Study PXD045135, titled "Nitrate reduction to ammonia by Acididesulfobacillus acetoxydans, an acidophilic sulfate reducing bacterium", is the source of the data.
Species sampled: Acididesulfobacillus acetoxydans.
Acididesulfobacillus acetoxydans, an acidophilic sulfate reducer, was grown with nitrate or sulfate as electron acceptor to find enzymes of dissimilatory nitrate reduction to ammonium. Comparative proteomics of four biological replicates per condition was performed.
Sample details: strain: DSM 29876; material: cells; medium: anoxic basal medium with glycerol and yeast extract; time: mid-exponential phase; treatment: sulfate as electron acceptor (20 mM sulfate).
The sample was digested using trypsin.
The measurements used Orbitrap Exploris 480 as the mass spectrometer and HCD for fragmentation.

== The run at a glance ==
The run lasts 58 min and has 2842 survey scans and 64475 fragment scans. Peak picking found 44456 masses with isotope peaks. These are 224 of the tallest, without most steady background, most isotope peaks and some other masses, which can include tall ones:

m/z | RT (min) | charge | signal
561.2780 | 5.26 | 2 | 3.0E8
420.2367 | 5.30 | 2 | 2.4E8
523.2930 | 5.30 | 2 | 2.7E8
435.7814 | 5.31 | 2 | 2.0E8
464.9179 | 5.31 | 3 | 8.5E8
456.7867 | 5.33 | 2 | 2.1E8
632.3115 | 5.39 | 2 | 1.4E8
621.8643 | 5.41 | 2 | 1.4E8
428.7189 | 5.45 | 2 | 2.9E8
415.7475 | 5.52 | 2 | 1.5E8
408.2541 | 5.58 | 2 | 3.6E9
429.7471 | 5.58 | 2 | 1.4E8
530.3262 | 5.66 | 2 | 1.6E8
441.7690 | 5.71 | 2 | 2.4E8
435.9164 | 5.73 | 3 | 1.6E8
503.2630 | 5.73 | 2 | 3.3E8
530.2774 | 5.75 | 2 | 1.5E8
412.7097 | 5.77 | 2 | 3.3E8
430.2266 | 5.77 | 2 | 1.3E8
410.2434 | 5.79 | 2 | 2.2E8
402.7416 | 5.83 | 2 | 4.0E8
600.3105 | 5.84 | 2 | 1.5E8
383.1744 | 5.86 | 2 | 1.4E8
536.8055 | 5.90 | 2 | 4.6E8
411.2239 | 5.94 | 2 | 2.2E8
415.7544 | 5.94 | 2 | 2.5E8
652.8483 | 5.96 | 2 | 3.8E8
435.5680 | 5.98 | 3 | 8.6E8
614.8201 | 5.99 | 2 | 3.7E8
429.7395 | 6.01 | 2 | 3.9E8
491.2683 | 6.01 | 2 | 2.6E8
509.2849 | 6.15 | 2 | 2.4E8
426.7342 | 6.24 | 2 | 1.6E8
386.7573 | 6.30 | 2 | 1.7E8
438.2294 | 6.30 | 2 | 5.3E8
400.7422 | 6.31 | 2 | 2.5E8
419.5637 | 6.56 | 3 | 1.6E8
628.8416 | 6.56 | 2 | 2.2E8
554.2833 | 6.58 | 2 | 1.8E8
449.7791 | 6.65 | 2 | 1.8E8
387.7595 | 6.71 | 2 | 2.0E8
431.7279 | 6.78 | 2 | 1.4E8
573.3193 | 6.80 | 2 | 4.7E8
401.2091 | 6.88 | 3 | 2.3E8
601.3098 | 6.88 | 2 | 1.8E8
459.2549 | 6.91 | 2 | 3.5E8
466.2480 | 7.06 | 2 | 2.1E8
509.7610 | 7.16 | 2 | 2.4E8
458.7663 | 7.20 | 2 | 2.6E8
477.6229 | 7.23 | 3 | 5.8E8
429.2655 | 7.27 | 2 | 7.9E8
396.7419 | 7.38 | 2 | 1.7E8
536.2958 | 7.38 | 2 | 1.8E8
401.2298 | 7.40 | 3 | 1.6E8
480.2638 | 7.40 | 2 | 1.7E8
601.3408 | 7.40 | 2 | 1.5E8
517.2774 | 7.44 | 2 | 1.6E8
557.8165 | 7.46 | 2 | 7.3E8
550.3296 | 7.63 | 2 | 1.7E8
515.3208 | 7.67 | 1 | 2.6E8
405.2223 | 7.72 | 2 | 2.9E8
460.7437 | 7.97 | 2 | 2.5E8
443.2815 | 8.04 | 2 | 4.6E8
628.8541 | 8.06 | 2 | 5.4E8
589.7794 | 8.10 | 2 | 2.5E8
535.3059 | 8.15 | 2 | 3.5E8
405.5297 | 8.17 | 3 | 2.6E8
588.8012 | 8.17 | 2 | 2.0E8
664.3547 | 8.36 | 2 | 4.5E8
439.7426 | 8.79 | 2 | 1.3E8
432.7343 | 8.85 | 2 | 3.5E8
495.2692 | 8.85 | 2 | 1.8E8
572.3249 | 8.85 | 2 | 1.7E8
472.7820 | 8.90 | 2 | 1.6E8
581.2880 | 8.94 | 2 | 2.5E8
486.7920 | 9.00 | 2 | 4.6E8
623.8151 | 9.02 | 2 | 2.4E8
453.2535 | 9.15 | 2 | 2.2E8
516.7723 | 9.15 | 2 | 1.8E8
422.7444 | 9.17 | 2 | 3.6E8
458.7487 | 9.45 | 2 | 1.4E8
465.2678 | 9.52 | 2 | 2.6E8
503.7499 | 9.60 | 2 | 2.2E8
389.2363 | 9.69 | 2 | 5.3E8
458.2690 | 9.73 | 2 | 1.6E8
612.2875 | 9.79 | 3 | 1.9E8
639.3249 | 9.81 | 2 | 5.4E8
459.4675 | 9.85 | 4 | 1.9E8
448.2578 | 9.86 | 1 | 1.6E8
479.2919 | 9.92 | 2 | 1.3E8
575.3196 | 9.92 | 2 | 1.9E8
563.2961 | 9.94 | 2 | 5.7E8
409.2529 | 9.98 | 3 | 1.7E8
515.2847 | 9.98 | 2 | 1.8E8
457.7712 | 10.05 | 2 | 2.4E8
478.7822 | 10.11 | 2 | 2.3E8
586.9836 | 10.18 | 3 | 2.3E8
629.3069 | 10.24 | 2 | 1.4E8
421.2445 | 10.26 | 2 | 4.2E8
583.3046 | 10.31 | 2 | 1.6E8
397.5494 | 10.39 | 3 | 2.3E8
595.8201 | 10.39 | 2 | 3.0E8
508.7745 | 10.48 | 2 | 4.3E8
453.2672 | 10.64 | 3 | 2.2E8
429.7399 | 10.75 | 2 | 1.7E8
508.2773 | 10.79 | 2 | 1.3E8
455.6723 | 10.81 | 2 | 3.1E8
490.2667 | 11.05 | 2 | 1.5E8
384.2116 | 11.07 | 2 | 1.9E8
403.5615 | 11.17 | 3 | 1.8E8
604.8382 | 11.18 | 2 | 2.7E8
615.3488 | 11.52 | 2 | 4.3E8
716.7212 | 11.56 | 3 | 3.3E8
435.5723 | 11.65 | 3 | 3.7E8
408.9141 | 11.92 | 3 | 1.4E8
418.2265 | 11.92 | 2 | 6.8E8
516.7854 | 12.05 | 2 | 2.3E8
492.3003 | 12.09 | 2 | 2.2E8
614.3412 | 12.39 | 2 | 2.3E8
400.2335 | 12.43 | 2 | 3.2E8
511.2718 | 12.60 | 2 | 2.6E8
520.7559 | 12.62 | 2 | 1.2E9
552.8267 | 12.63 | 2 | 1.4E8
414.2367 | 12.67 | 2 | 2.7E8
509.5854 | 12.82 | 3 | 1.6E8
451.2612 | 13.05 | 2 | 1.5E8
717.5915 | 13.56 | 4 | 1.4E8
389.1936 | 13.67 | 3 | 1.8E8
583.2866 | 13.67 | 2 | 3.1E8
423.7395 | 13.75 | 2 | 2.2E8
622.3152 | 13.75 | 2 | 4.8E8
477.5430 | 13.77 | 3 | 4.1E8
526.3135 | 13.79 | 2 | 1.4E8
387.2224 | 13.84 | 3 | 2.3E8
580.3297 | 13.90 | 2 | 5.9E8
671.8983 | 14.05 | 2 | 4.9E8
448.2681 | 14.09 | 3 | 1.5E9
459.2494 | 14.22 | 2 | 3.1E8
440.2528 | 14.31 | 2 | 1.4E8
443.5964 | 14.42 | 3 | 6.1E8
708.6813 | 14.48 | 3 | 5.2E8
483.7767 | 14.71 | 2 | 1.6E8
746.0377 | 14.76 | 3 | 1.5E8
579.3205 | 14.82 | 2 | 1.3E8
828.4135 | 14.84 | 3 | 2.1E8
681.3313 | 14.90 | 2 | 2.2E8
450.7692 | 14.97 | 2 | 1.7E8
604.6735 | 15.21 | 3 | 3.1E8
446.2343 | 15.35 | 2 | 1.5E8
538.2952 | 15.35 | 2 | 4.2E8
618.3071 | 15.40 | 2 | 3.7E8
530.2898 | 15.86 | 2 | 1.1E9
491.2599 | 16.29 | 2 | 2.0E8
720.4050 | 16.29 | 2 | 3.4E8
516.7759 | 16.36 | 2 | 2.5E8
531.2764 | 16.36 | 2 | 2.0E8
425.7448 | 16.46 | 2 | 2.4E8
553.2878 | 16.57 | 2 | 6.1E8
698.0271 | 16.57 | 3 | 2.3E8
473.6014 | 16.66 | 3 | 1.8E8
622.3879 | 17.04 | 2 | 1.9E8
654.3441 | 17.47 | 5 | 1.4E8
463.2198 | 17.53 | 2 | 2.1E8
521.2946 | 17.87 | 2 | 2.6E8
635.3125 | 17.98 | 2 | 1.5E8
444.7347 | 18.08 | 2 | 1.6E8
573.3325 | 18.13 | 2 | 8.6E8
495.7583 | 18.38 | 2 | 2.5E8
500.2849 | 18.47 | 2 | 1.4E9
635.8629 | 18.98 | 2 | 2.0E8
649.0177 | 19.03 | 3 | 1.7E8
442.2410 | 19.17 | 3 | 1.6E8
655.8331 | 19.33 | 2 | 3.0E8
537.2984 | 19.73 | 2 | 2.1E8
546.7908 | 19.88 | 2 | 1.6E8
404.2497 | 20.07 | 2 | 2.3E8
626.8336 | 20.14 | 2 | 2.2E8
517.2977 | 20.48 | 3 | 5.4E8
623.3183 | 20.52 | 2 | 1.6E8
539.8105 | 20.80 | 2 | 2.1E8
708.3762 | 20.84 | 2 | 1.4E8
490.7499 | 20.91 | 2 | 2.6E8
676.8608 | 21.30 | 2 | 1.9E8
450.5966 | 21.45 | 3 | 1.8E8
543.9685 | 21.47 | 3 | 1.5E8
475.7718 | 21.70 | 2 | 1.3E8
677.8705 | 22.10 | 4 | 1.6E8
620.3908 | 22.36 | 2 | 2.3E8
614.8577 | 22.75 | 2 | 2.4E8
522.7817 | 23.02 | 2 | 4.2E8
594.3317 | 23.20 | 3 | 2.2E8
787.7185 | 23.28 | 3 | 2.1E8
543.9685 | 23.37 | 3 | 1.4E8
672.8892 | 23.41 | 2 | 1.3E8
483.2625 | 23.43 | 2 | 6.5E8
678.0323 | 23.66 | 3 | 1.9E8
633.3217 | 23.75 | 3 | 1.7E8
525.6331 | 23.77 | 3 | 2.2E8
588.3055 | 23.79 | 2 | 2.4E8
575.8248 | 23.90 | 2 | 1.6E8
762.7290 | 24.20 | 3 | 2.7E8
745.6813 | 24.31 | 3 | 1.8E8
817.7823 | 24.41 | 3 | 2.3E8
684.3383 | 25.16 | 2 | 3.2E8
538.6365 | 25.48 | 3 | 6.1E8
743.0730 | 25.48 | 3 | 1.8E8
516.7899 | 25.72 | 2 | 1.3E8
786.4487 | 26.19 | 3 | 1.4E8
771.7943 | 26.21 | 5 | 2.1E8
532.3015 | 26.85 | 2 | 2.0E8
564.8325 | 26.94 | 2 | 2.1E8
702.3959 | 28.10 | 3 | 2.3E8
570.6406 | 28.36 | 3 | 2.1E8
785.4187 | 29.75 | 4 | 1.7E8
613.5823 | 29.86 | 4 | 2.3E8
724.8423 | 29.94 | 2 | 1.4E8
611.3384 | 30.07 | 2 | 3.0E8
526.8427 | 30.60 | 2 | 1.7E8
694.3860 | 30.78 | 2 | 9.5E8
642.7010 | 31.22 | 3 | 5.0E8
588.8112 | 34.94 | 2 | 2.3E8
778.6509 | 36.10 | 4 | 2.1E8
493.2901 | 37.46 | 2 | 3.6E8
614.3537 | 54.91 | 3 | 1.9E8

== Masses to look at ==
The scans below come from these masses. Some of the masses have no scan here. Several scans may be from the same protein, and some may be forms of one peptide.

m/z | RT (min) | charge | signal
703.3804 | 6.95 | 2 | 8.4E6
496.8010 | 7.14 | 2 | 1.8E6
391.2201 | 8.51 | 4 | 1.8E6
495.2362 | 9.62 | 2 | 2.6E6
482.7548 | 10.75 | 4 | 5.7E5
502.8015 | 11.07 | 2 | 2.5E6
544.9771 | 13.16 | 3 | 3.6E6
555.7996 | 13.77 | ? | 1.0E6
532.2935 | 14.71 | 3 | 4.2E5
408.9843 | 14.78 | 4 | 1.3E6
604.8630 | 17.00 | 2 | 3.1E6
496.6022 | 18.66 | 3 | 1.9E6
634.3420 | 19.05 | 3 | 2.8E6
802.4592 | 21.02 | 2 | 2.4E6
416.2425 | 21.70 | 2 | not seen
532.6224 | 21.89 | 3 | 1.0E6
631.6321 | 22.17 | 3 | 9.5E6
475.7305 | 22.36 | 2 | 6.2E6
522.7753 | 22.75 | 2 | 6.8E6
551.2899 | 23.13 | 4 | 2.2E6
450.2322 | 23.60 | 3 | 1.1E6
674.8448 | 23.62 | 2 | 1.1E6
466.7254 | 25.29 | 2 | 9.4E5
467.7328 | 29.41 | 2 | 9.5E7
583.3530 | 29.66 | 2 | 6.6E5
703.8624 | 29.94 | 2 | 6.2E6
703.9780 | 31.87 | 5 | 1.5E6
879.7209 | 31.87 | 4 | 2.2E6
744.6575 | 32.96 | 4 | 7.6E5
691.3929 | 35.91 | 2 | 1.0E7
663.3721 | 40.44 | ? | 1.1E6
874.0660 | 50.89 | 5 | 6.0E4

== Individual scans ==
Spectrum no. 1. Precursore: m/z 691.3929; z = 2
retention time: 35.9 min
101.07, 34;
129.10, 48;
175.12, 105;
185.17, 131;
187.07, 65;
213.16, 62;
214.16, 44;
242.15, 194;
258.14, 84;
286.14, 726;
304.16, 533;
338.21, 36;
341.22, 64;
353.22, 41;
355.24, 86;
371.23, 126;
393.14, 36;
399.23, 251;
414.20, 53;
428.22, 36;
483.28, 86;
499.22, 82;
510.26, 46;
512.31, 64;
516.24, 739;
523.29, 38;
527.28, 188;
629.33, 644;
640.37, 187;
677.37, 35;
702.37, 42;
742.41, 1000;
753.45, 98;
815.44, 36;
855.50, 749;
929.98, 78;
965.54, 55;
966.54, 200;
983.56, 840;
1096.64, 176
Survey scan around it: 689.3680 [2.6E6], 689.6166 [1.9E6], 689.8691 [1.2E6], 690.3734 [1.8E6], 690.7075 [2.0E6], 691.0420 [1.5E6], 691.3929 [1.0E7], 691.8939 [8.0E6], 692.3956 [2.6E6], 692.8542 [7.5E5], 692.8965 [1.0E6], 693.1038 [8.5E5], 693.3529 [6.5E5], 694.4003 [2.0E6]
Proposed peptide: ADVIQILLPDER (confident, 99%)
Assignments:
101.07: Imm-Q
175.12: y1
185.17: VI-CO internal
187.07: b2
213.16: VI internal
214.16: IQ-CO internal
242.15: IQ internal
258.14: a3
286.14: b3
304.16: y2
341.22: VIQ internal
355.24: IQI internal
371.23: a4
399.23: b4
483.28: y8-H2O++
499.22: y4-NH3
510.26: b5-NH3
516.24: y4
527.28: b5
629.33: y5
640.37: b6
742.41: y6
753.45: b7
855.50: y7
965.54: y8-H2O
966.54: y8-NH3
983.56: y8
1096.64: y9

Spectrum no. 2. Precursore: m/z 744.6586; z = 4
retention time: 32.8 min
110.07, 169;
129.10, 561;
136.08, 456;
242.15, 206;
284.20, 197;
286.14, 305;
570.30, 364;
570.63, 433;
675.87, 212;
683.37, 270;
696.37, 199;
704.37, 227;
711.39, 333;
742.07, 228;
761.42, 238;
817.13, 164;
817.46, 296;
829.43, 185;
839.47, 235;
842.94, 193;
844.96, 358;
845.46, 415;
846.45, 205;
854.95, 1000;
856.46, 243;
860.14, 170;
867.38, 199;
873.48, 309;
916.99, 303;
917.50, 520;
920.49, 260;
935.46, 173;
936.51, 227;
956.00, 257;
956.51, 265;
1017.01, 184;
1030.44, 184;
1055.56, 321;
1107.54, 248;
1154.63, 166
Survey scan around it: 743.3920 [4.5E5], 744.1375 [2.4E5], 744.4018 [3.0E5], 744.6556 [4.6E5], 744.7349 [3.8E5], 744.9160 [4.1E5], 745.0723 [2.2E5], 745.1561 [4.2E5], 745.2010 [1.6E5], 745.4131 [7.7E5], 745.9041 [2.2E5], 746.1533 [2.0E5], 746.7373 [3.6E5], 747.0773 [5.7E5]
Proposed peptide: ADVIQILLPDERQSAVYKAEIEPHLK (possible, 60%); something unlisted (possible, 40%)
Assignments:
110.07: Imm-H
129.10: y1-H2O
136.08: Imm-Y
286.14: b3
817.13: y21+++
817.46: y21+++ M+1
936.51: y8
956.51: b17++
1055.56: y18++

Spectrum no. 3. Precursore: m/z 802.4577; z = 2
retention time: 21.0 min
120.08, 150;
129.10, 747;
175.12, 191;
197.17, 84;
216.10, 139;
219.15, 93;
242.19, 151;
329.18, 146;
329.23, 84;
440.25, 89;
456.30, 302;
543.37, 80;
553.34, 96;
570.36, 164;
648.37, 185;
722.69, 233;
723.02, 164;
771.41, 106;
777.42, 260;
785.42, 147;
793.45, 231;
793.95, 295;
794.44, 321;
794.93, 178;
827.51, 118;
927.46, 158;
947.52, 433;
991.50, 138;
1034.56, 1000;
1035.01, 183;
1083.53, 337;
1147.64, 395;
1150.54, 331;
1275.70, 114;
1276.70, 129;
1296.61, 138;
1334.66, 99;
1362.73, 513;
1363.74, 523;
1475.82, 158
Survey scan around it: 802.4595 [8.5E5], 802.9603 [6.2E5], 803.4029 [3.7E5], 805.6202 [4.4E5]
Proposed peptide: KLSQLSGIETATISR (confident, 99%)
Assignments:
175.12: y1
216.10: SQ internal
242.19: b2
329.18: LSQ internal
440.25: b4-NH3
553.34: b5-NH3
570.36: b5
648.37: y6
777.42: y7
793.45: parent-H2O++
793.95: parent-NH3++
794.44: parent-NH3++ M+1
827.51: b8
947.52: y9
1034.56: y10
1147.64: y11
1275.70: y12
1276.70: y12 M+1
1362.73: y13
1363.74: y13 M+1
1475.82: y14

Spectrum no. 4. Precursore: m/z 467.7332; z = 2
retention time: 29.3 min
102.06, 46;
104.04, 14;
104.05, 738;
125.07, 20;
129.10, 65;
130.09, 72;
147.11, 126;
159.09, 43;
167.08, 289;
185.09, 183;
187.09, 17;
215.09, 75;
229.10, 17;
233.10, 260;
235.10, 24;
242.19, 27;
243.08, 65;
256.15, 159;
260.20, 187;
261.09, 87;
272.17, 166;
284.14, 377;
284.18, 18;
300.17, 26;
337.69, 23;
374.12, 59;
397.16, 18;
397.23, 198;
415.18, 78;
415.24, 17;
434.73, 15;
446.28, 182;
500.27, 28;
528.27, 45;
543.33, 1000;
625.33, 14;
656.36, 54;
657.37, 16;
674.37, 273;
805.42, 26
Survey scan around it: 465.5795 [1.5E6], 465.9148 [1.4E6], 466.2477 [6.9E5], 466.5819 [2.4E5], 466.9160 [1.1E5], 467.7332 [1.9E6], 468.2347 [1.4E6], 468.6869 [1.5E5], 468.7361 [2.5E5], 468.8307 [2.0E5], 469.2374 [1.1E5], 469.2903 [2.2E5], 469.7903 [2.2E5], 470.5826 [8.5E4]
Proposed peptide: EMMPWLK (confident, 99%)
Assignments:
102.06: a1
104.05: Imm-M
129.10: y1-H2O
130.09: y1-NH3
147.11: y1
159.09: Imm-W
229.10: MP internal
233.10: a2
242.19: y2-H2O
243.08: b2-H2O
256.15: PW-CO internal
260.20: y2
261.09: b2
272.17: y4++
284.14: PW internal
300.17: WL internal
337.69: y5++
374.12: b3-H2O
397.23: PWL internal
415.18: MPW internal
446.28: y3
528.27: MPWL internal
543.33: y4
674.37: y5
805.42: y6

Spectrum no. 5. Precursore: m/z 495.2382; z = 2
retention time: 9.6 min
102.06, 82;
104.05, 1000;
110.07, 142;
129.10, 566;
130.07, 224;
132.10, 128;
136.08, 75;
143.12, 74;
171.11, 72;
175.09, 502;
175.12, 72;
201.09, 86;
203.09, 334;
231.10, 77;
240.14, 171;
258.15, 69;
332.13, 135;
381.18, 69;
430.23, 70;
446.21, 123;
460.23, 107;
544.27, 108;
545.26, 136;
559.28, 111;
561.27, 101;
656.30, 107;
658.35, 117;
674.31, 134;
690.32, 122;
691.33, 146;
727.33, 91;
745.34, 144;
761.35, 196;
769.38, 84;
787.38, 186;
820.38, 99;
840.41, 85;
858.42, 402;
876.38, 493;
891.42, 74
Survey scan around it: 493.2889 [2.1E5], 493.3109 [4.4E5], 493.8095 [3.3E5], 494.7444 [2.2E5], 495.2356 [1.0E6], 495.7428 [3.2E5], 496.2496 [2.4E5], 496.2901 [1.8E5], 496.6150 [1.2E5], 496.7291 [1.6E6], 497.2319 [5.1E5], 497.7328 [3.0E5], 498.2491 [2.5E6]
Proposed peptide: MAEKTEAN(-17.03)L (probable, 90%)
Assignments:
102.06: Imm-E
104.05: Imm-M
132.10: y1
175.09: a2
201.09: AE internal
203.09: b2
231.10: TE internal
240.14: EK-H2O internal
258.15: EK internal
332.13: b3
381.18: b7++
430.23: AEKT internal
460.23: b4
561.27: b5
658.35: y6
690.32: b6
761.35: b7
769.38: y7-H2O
787.38: y7
840.41: y8-H2O
858.42: y8

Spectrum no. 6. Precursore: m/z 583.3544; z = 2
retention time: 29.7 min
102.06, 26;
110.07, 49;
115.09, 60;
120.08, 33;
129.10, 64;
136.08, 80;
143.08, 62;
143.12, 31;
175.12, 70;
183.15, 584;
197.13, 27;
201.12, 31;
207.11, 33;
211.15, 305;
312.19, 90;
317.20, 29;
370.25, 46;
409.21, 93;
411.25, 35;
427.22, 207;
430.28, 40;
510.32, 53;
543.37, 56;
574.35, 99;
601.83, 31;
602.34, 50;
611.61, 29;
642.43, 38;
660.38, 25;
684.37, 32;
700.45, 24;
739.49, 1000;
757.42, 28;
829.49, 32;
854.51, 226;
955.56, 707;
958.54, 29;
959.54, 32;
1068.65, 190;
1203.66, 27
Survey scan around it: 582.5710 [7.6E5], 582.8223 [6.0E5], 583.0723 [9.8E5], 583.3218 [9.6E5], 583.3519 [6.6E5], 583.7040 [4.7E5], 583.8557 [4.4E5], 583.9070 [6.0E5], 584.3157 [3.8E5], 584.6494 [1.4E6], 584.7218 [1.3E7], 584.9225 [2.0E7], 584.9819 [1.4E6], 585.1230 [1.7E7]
Proposed peptide: TLLNIAFVFK (possible, 60%); something unlisted (possible, 40%)
Assignments:
120.08: Imm-F
129.10: y1-H2O
197.13: b2-H2O
574.35: parent-H2O++
854.51: b8-H2O

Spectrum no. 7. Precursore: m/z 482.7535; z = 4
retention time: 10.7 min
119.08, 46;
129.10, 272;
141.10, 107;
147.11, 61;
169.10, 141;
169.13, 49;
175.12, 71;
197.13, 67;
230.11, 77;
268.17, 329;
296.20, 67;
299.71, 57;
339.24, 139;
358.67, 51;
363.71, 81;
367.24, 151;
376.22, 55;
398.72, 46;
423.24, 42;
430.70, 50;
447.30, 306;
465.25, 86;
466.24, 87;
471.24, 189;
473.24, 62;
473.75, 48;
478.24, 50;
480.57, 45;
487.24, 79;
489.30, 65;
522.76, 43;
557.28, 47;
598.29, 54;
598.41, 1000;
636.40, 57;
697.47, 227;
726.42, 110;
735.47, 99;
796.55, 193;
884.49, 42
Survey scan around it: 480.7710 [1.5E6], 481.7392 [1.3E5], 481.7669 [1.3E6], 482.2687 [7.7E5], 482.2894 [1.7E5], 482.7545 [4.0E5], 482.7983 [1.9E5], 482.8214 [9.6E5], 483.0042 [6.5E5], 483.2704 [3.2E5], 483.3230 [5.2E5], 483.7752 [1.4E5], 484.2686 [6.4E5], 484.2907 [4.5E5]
Proposed peptide: SKNRDDGSLASAGT(-18.01)PLATGK (unlikely, 30%); SKNRDDGSLAS(-18.01)AGTPLATGK (unlikely, 5%); something unlisted (likely, 65%)
Localization is not certain.
Assignments for the leading candidate:
129.10: y1-H2O
147.11: y1
358.67: b6++
363.71: y8++
376.22: y4
430.70: b8++
478.24: parent-H2O++++
480.57: b15+++
487.24: b9++
489.30: y5
522.76: b10++
557.28: b11-H2O++
726.42: y8
884.49: y10

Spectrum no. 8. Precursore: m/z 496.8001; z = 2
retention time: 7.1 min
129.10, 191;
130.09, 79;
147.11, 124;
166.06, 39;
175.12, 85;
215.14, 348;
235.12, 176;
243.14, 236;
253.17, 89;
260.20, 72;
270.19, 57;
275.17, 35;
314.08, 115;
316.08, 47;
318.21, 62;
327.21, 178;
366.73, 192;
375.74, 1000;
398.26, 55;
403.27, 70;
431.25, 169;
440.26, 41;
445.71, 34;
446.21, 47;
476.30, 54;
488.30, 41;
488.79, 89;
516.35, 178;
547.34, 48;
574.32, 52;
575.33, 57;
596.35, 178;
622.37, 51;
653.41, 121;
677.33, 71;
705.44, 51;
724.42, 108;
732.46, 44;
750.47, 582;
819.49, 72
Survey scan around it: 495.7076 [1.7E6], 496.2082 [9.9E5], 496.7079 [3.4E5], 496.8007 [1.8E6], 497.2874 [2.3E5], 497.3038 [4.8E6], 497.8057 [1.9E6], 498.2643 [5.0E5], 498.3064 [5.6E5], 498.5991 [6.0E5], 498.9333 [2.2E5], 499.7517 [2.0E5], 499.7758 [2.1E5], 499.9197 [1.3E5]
Proposed peptide: IEPHLKAGK (confident, 99%)
Assignments:
129.10: y1-H2O
130.09: y1-NH3
147.11: y1
215.14: a2
235.12: PH internal
243.14: b2
275.17: y3
327.21: y6++
375.74: y7++
403.27: y4
431.25: y8-H2O++
440.26: y8++
476.30: PHLK internal
516.35: y5
547.34: PHLKA internal
653.41: y6
750.47: y7

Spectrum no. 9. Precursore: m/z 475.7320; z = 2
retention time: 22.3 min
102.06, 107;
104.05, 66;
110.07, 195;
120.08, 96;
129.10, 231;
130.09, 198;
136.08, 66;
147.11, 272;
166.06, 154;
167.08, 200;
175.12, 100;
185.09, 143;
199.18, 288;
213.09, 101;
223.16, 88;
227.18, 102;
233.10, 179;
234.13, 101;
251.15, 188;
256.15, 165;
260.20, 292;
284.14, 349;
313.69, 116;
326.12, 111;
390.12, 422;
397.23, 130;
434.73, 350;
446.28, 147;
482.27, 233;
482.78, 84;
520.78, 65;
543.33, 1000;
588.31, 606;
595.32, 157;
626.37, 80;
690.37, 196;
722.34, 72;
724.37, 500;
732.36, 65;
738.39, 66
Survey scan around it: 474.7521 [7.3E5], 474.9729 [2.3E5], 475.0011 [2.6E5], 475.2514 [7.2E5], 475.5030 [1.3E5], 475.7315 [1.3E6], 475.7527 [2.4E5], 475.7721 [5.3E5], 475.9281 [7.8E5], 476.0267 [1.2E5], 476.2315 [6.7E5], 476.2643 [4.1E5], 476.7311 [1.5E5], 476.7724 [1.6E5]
Compared with scan 4, this peptide measures about 16.00 Da heavier. The peaks in common include that scan's y1, y2, y3 and y4. Moved by the same mass: that scan's y5 to 690.37.
Proposed peptide: EMM(+15.99)PWLK (confident, 99%)
Assignments:
102.06: a1
104.05: Imm-M
129.10: y1-H2O
130.09: y1-NH3
147.11: y1
233.10: a2
260.20: y2
390.12: b3-H2O
397.23: PWL internal
446.28: y3
543.33: y4
626.37: y5-CH4SO
690.37: y5

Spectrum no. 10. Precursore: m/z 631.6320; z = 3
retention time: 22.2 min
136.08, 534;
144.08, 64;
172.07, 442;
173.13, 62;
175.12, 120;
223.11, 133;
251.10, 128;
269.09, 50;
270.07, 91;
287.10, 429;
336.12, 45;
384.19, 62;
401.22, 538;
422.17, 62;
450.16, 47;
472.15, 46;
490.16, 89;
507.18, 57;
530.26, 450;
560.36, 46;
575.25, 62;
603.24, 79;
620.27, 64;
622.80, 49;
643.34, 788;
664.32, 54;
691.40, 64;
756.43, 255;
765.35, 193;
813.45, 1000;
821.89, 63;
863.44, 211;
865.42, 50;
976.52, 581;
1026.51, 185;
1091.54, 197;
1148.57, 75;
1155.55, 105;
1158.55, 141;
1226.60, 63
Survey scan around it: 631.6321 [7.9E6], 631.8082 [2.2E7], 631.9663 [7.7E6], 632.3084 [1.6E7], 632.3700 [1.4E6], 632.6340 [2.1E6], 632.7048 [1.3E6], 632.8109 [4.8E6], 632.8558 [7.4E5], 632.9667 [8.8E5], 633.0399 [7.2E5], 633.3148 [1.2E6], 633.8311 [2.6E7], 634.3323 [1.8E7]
Proposed peptide: YSISDTAEYGDMTVGKR (confident, 99%)
Assignments:
136.08: Imm-Y
175.12: y1
223.11: a2
251.10: b2
336.12: YGD internal
560.36: y5
664.32: y12++
691.40: y6
765.35: y14++
821.89: y15++
863.44: y8
865.42: y16++
1026.51: y9
1155.55: y10
1226.60: y11
Likely also present: NGDYGLLEPER, 2+, precursor 631.81. Ions: b2 172.07, b3 287.10, y3 401.22, b4 450.16, b5 507.18, y4 530.26, b6 620.27, y5 643.34, y6 756.43, y7 813.45, y8 976.52, y9 1091.54, y10 1148.57

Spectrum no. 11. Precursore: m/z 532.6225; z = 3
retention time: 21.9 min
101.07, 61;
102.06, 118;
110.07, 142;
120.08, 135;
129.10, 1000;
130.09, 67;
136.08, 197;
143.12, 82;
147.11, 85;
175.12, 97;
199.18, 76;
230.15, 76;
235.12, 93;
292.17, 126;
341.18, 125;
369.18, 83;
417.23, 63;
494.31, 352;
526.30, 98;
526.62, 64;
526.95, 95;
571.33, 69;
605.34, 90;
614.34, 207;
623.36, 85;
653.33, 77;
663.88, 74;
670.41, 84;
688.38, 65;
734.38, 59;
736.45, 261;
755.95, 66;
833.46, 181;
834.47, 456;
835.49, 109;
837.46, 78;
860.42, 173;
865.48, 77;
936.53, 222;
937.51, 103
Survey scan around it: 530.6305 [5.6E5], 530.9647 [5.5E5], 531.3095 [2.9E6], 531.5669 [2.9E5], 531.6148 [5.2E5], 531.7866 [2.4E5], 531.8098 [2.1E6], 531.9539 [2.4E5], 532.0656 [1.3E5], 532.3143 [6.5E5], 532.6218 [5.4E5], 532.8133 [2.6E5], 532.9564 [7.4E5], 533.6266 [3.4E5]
Proposed peptide: (-17.03)-QSAVYKAEIEPHLK (confident, 99%)
Assignments:
101.07: Imm-Q
102.06: Imm-E
110.07: Imm-H
129.10: y1-H2O
130.09: y1-NH3
136.08: Imm-Y
147.11: y1
341.18: a4
369.18: b4
494.31: y4
526.62: parent-H2O+++
526.95: parent-NH3+++
605.34: y5-H2O
614.34: y10++
623.36: y5
663.88: y11++
736.45: y6
860.42: b8
865.48: y7
936.53: y8

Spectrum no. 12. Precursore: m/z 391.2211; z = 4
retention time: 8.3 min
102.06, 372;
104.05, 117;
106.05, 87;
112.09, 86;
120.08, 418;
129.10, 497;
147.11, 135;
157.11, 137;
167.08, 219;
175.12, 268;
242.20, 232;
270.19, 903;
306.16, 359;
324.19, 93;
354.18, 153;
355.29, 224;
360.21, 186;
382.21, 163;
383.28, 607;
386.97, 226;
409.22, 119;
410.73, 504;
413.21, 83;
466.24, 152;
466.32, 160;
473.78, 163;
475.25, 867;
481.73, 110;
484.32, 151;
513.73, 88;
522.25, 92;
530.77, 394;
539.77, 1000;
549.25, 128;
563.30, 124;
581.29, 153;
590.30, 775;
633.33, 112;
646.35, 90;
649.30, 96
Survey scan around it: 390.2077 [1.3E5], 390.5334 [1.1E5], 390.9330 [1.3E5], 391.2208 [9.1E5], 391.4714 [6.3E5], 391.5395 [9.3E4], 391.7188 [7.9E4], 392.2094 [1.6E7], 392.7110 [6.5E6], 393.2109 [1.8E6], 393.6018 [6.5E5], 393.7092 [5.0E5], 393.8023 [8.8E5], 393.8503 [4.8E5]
Proposed peptide: RIITEETRKEMR (confident, 99%)
Assignments:
102.06: Imm-E
104.05: Imm-M
112.09: Imm-R-NH3
157.11: y1-H2O
175.12: y1
242.20: a2
270.19: b2
306.16: y2
355.29: a3
383.28: b3
410.73: y6++
466.24: y7-H2O++
466.32: b4-H2O
475.25: y7++
484.32: b4
530.77: y8-H2O++
539.77: y8++
563.30: y4
581.29: y9-H2O++
590.30: y9++

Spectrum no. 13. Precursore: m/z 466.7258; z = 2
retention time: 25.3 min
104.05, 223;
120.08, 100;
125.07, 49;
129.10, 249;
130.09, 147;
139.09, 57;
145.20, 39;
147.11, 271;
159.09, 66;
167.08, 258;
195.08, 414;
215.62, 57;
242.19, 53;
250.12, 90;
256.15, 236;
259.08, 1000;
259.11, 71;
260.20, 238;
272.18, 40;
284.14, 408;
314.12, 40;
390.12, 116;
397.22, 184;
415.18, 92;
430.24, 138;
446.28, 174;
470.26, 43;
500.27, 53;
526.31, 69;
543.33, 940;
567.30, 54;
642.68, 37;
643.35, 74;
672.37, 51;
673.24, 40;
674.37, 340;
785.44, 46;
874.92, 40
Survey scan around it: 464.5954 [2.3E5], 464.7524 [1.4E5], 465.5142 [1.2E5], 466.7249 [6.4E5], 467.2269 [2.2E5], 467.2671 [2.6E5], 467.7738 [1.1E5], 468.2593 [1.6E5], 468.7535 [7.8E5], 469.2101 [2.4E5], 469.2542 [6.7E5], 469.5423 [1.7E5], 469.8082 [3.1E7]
Relative to scan 9, this peptide measures about 18.01 Da lighter. The peaks in common include that scan's y1, y2, y3 and y4.
Proposed peptide: (-18.01)-EM(+15.99)MPWLK (probable, 90%)
Assignments:
104.05: Imm-M
129.10: y1-H2O
130.09: y1-NH3
147.11: y1
159.09: Imm-W
195.08: b2-CH4SO
242.19: y2-H2O
256.15: PW-CO internal
259.08: b2
260.20: y2
284.14: PW internal
390.12: b3
397.22: PWL internal
415.18: MPW internal
446.28: y3
526.31: y4-NH3
543.33: y4
673.24: b5
674.37: y5

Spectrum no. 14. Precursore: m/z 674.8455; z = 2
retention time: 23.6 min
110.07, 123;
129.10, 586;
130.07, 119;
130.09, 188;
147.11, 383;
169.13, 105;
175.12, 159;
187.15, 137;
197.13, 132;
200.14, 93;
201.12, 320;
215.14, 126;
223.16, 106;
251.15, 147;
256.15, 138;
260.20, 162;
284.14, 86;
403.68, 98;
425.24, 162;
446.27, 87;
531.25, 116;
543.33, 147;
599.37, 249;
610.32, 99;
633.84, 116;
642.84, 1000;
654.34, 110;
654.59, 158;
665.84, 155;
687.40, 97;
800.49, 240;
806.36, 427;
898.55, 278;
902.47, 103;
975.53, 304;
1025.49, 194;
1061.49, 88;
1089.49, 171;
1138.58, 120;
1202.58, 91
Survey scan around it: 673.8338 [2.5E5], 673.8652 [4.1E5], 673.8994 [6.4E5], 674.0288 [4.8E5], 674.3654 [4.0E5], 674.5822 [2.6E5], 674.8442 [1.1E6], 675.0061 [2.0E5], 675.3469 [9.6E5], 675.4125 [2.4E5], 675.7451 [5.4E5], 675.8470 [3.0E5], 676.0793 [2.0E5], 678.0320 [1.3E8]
Relative to scan 9, this peptide measures about 398.23 Da heavier. Shared peaks include that scan's y1, y2, y3 and y4.
Proposed peptide: ELREM(+15.99)MPWLK (possible, 50%); ELREMM(+15.99)PWLK (possible, 45%)
Localization is not certain.
Assignments for the leading candidate:
129.10: y1-H2O
130.09: y1-NH3
147.11: y1
215.14: a2
260.20: y2
403.68: b6++
446.27: y3
543.33: y4
610.32: y9++
642.84: parent-CH4SO++
665.84: parent-H2O++
806.36: b6
1025.49: b8-CH4SO
1089.49: b8
1138.58: b9-CH4SO
1202.58: b9

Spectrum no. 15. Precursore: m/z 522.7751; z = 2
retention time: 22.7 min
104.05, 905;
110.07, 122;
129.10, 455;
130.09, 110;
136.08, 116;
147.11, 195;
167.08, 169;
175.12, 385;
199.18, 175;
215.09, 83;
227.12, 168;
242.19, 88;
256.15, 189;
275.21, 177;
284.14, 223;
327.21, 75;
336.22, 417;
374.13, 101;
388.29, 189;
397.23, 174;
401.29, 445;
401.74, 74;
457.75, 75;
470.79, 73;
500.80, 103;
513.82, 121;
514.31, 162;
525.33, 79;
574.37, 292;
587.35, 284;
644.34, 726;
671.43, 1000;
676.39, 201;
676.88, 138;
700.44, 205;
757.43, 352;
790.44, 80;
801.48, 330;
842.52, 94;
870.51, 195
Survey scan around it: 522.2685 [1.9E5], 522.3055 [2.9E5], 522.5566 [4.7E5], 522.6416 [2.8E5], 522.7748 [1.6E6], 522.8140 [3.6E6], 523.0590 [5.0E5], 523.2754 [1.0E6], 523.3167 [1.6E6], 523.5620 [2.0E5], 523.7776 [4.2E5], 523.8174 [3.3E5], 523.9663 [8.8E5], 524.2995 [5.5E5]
Proposed peptide: (-18.01)-EMMPWLKK (likely, 75%); something unlisted (unlikely, 25%)
Assignments:
104.05: Imm-M
129.10: y1-H2O
130.09: y1-NH3
147.11: y1
215.09: a2
275.21: y2
336.22: y5++
374.13: b3
388.29: y3
397.23: PWL internal
401.74: y6++
574.37: y4
671.43: y5

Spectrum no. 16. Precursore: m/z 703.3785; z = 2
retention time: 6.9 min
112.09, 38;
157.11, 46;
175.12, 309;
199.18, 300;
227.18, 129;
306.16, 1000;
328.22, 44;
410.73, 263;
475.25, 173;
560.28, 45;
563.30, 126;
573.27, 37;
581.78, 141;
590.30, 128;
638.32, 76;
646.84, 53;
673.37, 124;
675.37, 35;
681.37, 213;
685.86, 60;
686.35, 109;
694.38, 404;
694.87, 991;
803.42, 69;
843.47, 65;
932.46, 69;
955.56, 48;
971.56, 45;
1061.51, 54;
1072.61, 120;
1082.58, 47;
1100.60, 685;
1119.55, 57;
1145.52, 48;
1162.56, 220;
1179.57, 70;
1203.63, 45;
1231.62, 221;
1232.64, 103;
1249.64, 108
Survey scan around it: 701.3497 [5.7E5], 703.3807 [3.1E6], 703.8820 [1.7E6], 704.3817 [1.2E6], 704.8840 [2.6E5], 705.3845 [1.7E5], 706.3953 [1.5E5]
Against scan 12, this peptide measures about 156.11 Da lighter. The peaks in common include that scan's y1, y2, y4, y6++, y7++ and y9++.
Proposed peptide: IITEETRKEMR (confident, 99%)
Assignments:
112.09: Imm-R-NH3
157.11: y1-H2O
175.12: y1
199.18: a2
227.18: b2
306.16: y2
328.22: b3
410.73: y6++
475.25: y7++
563.30: y4
581.78: y9-NH3++
590.30: y9++
638.32: y10-NH3++
646.84: y10++
694.38: parent-H2O++
694.87: parent-NH3++
803.42: y6-NH3
843.47: b7
932.46: y7-NH3
971.56: b8
1061.51: y8-NH3
1072.61: a9
1082.58: b9-H2O
1100.60: b9
1162.56: y9-NH3
1179.57: y9
1231.62: b10

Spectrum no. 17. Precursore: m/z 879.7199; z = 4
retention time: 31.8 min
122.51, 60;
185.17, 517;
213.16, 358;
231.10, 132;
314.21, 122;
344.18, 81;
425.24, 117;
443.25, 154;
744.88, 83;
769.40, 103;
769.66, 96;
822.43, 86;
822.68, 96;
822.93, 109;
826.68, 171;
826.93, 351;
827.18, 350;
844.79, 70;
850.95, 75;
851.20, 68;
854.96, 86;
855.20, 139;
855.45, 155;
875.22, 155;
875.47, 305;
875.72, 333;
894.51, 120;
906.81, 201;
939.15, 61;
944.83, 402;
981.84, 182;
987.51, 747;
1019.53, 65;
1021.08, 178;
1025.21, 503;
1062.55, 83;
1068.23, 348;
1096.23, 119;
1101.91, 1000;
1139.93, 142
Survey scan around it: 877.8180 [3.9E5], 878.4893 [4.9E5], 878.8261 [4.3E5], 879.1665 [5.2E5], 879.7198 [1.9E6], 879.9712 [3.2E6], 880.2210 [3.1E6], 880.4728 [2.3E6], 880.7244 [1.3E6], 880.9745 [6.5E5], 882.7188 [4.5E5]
Proposed peptide: VLTEIQNGEFAKRWLLENQVNRPAFNAMAR (probable, 90%)
Assignments:
185.17: a2
213.16: b2
231.10: TE internal
314.21: b3
344.18: LTE internal
425.24: b4-H2O
443.25: b4
744.88: y13++
826.68: y28++++
826.93: y28++++ M+1
827.18: y28++++ M+2
844.79: y21+++
854.96: y29++++
855.20: y29++++ M+1
855.45: y29++++ M+2
875.22: parent-H2O++++
875.47: parent-NH3++++
875.72: parent-NH3++++ M+1
906.81: y23+++
944.83: y24+++
987.51: y25+++
1025.21: y26+++
1068.23: y27+++
1101.91: y28+++

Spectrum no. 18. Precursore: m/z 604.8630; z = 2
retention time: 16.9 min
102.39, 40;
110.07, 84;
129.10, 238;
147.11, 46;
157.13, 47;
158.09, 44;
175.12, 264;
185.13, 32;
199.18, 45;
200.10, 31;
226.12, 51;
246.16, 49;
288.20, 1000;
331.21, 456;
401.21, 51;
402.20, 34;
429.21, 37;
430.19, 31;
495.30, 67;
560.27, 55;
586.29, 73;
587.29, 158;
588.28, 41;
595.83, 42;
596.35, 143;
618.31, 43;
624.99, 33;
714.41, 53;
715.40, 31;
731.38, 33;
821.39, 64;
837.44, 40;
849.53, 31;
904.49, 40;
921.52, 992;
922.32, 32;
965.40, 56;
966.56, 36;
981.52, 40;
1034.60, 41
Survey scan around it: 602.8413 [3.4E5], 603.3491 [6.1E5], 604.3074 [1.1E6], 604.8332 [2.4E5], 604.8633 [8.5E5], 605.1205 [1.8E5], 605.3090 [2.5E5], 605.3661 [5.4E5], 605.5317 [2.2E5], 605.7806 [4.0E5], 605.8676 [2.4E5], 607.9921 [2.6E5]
Proposed peptide: PQIRPITDLR (probable, 90%)
Assignments:
158.09: y1-NH3
175.12: y1
226.12: b2
288.20: y2
495.30: b4
596.35: parent-NH3++
714.41: y6
904.49: b8-NH3
921.52: b8
966.56: y8-NH3
1034.60: b9

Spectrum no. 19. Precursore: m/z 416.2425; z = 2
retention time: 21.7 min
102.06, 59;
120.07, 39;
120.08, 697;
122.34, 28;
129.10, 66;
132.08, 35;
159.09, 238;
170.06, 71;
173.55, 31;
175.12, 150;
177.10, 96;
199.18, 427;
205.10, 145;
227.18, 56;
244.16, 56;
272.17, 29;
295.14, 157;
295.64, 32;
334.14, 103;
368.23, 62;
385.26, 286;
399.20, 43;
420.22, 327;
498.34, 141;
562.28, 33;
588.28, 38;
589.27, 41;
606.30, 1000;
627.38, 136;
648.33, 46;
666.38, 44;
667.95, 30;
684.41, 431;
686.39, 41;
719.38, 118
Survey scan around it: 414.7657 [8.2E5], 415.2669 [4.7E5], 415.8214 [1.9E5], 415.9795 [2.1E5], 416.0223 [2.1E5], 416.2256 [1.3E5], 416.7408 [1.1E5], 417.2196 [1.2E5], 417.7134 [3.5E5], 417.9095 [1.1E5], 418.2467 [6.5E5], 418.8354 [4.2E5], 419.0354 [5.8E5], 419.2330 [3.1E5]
Proposed peptide: FGEIPLR (confident, 99%)
Assignments:
102.06: Imm-E
120.08: Imm-F
175.12: y1
177.10: a2
205.10: b2
334.14: b3
368.23: y3-NH3
385.26: y3
498.34: y4
684.41: y6

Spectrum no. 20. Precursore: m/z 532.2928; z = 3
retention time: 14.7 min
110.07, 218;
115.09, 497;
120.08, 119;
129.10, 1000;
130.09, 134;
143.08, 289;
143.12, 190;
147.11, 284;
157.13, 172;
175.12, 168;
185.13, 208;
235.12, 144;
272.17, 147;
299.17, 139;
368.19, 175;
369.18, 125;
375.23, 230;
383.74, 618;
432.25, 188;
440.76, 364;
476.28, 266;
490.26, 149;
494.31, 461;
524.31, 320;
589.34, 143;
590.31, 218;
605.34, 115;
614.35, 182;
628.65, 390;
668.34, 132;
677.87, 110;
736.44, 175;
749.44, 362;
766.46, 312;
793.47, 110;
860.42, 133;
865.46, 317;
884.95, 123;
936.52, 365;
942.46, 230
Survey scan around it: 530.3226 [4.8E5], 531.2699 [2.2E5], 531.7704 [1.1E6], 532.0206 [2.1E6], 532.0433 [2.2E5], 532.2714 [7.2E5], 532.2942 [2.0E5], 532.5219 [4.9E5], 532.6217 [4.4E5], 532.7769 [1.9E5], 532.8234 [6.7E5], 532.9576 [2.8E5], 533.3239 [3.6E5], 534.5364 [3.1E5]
Against scan 11, this peptide measures about 0.99 Da lighter. Shared peaks include that scan's y1, y4, y6, y8 and y10++. Moved by the same mass: scan 11's b4 to 368.19.
Proposed peptide: QS(-18.01)AVYKAEIEPHLK (likely, 80%); something unlisted (unlikely, 20%)
Assignments:
110.07: Imm-H
129.10: y1-H2O
130.09: y1-NH3
147.11: y1
368.19: b4
494.31: y4
605.34: y5-H2O
614.35: y10++
668.34: b12++
736.44: y6
936.52: y8

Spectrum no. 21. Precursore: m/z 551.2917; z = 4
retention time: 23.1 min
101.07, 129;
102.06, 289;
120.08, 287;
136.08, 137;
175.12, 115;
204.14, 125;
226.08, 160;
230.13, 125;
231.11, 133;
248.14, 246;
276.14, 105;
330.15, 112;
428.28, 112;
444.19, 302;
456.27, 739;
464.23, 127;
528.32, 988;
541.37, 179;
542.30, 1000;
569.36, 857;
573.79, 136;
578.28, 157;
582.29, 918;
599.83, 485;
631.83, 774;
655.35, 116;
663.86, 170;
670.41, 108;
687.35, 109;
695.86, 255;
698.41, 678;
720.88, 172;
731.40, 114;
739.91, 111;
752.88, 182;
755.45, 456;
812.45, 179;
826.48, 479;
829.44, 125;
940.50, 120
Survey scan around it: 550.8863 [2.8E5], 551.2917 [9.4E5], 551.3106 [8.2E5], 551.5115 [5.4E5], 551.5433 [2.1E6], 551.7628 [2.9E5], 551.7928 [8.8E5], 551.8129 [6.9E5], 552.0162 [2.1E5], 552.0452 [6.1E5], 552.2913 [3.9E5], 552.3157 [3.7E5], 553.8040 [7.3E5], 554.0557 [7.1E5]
Proposed peptide: RWLLENQVNRPAFNAM(+15.99)AR (confident, 99%)
Assignments:
101.07: Imm-Q
102.06: Imm-E
120.08: Imm-F
175.12: y1
428.28: a3
456.27: b3
464.23: y4
541.37: a4
542.30: b13+++
569.36: b4
573.79: y10-NH3++
578.28: y5
582.29: y10++
599.83: y11-CH4SO++
631.83: y11++
663.86: y12-CH4SO++
670.41: a5
687.35: y12-NH3++
695.86: y12++
698.41: b5
720.88: y13-CH4SO++
752.88: y13++
812.45: b6
829.44: y8-CH4SO
940.50: b7

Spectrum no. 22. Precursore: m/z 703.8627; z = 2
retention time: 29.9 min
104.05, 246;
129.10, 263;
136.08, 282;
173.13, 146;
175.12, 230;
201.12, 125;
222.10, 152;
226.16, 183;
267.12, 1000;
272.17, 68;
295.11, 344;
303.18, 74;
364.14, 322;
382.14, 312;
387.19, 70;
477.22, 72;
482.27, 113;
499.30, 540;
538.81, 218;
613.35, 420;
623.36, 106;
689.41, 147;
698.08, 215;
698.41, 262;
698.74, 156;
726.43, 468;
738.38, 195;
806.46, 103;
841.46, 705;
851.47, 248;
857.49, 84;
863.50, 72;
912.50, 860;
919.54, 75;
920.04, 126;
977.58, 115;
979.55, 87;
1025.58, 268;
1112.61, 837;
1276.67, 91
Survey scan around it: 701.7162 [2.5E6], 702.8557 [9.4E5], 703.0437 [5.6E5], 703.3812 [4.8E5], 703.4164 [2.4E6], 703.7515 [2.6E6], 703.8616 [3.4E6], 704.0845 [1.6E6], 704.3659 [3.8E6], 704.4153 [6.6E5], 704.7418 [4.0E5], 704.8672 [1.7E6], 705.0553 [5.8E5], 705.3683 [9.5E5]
Proposed peptide: MYSLADLNPVQR (confident, 99%)
Assignments:
104.05: Imm-M
136.08: Imm-Y
173.13: SL-CO internal
175.12: y1
201.12: SL internal
267.12: a2
295.11: b2
303.18: y2
364.14: b3-H2O
382.14: b3
387.19: SLAD internal
477.22: b4-H2O
482.27: y4-NH3
499.30: y4
613.35: y5
726.43: y6
841.46: y7
912.50: y8
1025.58: y9
1112.61: y10

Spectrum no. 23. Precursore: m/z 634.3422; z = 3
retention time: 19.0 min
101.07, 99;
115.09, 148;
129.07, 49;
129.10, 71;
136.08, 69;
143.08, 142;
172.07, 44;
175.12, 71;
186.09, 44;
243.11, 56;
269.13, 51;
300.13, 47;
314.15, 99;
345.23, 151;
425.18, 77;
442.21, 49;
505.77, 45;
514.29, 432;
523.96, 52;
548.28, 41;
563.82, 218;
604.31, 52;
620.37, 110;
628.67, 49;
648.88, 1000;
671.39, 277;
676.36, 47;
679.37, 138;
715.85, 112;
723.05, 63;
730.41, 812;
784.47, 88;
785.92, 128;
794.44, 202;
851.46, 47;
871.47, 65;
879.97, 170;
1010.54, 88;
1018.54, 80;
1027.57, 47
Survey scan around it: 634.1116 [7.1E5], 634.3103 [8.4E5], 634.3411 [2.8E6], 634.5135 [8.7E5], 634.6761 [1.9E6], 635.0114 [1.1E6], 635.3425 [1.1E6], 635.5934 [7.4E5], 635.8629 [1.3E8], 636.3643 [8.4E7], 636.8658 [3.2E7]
Proposed peptide: AAGNQYGLVPVQSRDGIR (confident, 99%)
Assignments:
101.07: Imm-Q
115.09: a2
129.07: AG internal
136.08: Imm-Y
143.08: b2
172.07: GN internal
175.12: y1
243.11: NQ internal
300.13: GNQ internal
314.15: b4
345.23: y3
425.18: b5-NH3
442.21: b5
505.77: y9-NH3++
514.29: y9++
563.82: y10++
620.37: y11++
648.88: y12++
730.41: y13++
785.92: y14-NH3++
794.44: y14++
851.46: y15++
879.97: y16++
1010.54: y9-NH3
1027.57: y9

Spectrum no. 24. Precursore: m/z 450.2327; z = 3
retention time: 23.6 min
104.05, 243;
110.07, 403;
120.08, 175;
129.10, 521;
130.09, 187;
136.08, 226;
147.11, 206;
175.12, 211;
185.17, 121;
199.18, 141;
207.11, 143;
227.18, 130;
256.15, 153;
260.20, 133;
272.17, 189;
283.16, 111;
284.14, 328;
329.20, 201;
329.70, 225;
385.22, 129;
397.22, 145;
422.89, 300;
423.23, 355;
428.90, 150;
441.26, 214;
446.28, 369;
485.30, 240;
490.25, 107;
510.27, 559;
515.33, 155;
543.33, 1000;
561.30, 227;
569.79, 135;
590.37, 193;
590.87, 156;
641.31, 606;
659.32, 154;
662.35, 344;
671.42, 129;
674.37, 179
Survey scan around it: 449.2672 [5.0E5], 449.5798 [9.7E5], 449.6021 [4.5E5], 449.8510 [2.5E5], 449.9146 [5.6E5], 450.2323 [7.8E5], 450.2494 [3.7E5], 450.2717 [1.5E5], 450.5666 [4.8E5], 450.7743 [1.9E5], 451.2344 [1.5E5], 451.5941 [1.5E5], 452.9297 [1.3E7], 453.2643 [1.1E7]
Against scan 9, this peptide measures about 398.23 Da heavier. Recurring here: that scan's y1, y2, y3 and y4.
Proposed peptide: ELREMM(+15.99)PWLK (probable, 95%)
Assignments:
104.05: Imm-M
129.10: y1-H2O
130.09: y1-NH3
147.11: y1
260.20: y2
272.17: y4++
428.90: parent-CH4SO+++
446.28: y3
510.27: b4-H2O
543.33: y4
641.31: b5-H2O
659.32: b5

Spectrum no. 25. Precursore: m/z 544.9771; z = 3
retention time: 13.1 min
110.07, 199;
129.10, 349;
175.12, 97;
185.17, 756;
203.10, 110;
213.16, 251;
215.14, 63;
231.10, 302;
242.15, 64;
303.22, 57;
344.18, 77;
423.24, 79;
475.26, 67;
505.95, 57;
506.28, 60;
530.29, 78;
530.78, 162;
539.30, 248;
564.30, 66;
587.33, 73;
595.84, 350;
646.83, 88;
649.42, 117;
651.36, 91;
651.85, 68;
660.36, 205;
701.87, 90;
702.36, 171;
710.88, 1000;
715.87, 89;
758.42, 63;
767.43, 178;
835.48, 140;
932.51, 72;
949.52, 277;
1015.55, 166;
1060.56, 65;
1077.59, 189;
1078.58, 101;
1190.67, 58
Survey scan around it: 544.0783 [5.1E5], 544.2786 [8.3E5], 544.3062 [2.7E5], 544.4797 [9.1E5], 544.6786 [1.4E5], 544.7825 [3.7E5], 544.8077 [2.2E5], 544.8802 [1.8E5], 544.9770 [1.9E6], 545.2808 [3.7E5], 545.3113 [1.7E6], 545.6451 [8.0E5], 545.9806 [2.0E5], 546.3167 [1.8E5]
Proposed peptide: unassigned

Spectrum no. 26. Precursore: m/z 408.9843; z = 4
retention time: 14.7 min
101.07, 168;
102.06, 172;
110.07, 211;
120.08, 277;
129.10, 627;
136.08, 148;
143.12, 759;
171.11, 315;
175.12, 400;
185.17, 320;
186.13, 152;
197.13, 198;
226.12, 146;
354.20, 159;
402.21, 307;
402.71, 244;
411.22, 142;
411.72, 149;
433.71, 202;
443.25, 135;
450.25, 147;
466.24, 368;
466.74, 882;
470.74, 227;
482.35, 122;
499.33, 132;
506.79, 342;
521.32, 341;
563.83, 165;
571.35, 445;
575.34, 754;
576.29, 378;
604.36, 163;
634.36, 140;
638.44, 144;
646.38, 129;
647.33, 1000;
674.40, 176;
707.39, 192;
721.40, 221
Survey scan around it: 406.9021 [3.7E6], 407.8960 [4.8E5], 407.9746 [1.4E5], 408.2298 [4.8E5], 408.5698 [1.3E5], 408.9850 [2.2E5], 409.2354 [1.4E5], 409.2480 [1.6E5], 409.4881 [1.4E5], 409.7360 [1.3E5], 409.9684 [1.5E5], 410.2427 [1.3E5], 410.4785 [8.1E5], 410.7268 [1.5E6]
Proposed peptide: KVLTEIQNGEFAKR (probable, 90%)
Assignments:
101.07: Imm-Q
102.06: Imm-E
120.08: Imm-F
175.12: y1
354.20: y6++
402.21: y7-H2O++
402.71: y7-NH3++
411.22: y7++
411.72: y7++ M+1
466.24: y8-H2O++
466.74: y8-NH3++
521.32: y4
571.35: b5
707.39: y6
721.40: b13-NH3++

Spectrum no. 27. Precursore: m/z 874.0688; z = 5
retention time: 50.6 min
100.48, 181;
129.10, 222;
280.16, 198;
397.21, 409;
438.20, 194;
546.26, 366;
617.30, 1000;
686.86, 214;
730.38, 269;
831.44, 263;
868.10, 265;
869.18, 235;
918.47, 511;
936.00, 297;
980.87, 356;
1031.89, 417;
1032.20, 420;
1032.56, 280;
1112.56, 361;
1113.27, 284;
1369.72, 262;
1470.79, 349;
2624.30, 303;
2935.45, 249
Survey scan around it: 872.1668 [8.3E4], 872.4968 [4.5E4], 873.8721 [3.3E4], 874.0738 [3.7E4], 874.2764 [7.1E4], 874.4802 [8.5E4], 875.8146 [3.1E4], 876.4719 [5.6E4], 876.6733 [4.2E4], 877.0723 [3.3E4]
Proposed peptide: no reliable match

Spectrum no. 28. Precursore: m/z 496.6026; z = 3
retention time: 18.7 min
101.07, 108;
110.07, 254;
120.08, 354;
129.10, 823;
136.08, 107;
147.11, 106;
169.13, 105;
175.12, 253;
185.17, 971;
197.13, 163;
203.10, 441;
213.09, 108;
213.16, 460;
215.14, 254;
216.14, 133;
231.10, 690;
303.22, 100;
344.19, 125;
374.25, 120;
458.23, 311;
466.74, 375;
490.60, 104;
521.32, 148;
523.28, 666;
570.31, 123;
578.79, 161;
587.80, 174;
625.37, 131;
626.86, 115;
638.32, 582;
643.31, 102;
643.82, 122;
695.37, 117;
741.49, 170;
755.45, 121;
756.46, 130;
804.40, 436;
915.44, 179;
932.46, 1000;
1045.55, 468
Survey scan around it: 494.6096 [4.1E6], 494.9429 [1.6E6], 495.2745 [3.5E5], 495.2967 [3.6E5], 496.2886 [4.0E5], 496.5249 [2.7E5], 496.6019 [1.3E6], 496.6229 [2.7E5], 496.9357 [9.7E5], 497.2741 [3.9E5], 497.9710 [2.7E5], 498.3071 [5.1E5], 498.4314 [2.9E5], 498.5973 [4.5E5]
Proposed peptide: VLTEIQN(-17.03)GEFAKR (likely, 70%); something unlisted (unlikely, 30%)
Assignments:
101.07: Imm-Q
120.08: Imm-F
175.12: y1
185.17: a2
197.13: LT-H2O internal
203.10: TE-CO internal
213.09: TE-H2O internal
213.16: b2
215.14: LT internal
231.10: TE internal
303.22: y2
344.19: LTE internal
374.25: y3
458.23: y8-NH3++
466.74: y8++
490.60: parent-H2O+++
521.32: y4
523.28: y9++
578.79: y10-H2O++
587.80: y10++
638.32: y11++
804.40: y7
915.44: y8-NH3
932.46: y8
1045.55: y9

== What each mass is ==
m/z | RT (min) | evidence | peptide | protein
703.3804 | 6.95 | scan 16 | IITEETRKEMR | ilvC
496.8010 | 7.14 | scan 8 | IEPHLKAGK | ilvC
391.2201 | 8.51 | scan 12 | RIITEETRKEMR | ilvC
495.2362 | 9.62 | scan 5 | MAEKTEAN(-17.03)L | Iron-sulfur cluster carrier protein (A0A8S0WNR6)
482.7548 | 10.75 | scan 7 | SKNRDDGSLASAGT(-18.01)PLATGK (only a guess) | ATP-dependent DNA helicase PcrA (A0A8S0W4G3), if the peptide is right
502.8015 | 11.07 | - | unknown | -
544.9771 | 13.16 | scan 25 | unknown | -
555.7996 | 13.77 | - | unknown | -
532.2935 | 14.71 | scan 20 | QS(-18.01)AVYKAEIEPHLK (uncertain) | ilvC, if the peptide is right
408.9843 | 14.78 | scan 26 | KVLTEIQNGEFAKR | ilvC
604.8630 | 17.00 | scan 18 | PQIRPITDLR | Antitoxin (A0A8S0WVT3)
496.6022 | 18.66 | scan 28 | VLTEIQN(-17.03)GEFAKR (uncertain) | ilvC, if the peptide is right
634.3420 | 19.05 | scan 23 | AAGNQYGLVPVQSRDGIR | Iron-sulfur cluster carrier protein (A0A8S0WNR6)
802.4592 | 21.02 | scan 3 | KLSQLSGIETATISR | Cro/C1-type HTH domain protein (A0A8S0Y1G7)
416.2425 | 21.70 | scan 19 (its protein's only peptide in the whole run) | FGEIPLR | Zinc- or iron-chelating domain containing protein (A0A8S0W1P0) (rests on one peptide)
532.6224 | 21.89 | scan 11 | (-17.03)-QSAVYKAEIEPHLK | ilvC
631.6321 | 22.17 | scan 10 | YSISDTAEYGDMTVGKR | ilvC
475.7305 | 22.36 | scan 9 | EMM(+15.99)PWLK | ilvC
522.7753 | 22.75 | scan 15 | (-18.01)-EMMPWLKK (uncertain) | ilvC, if the peptide is right
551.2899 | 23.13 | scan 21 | RWLLENQVNRPAFNAM(+15.99)AR | ilvC
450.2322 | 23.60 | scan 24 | ELREMM(+15.99)PWLK | ilvC
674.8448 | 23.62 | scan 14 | ELREM(+15.99)MPWLK (site uncertain) | ilvC
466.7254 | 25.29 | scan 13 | (-18.01)-EM(+15.99)MPWLK | ilvC
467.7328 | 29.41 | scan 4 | EMMPWLK | ilvC
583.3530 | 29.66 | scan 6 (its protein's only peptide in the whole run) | TLLNIAFVFK (uncertain) | Restriction endonuclease type II-like (A0A8S0W7C1), if the peptide is right (rests on one peptide)
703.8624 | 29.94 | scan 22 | MYSLADLNPVQR | ATP-dependent DNA helicase PcrA (A0A8S0W4G3)
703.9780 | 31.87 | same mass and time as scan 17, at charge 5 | VLTEIQNGEFAKRWLLENQVNRPAFNAMAR | ilvC
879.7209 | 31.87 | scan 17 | VLTEIQNGEFAKRWLLENQVNRPAFNAMAR | ilvC
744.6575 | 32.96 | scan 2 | ADVIQILLPDERQSAVYKAEIEPHLK (uncertain) | ilvC, if the peptide is right
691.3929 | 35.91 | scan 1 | ADVIQILLPDER | ilvC
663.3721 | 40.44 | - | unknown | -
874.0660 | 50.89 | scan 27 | unknown | -

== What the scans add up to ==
- Scans 1, 4, 8, 9, 10, 11, 12, 13, 14, 16, 17, 21, 24 and 26: 11 peptides of Ketol-acid reductoisomerase (NADP(+)) (ilvC, A0A8S0XBV1). These scans cover residues 74-102, 249-307 and 320-329 of its 333 residues. Scans 2, 15, 20 and 28 may belong here too.
- Scans 5 and 23: 2 peptides of Iron-sulfur cluster carrier protein (DEACI_2121, A0A8S0WNR6). These scans cover residues 75-92 and 260-268 of its 268 residues.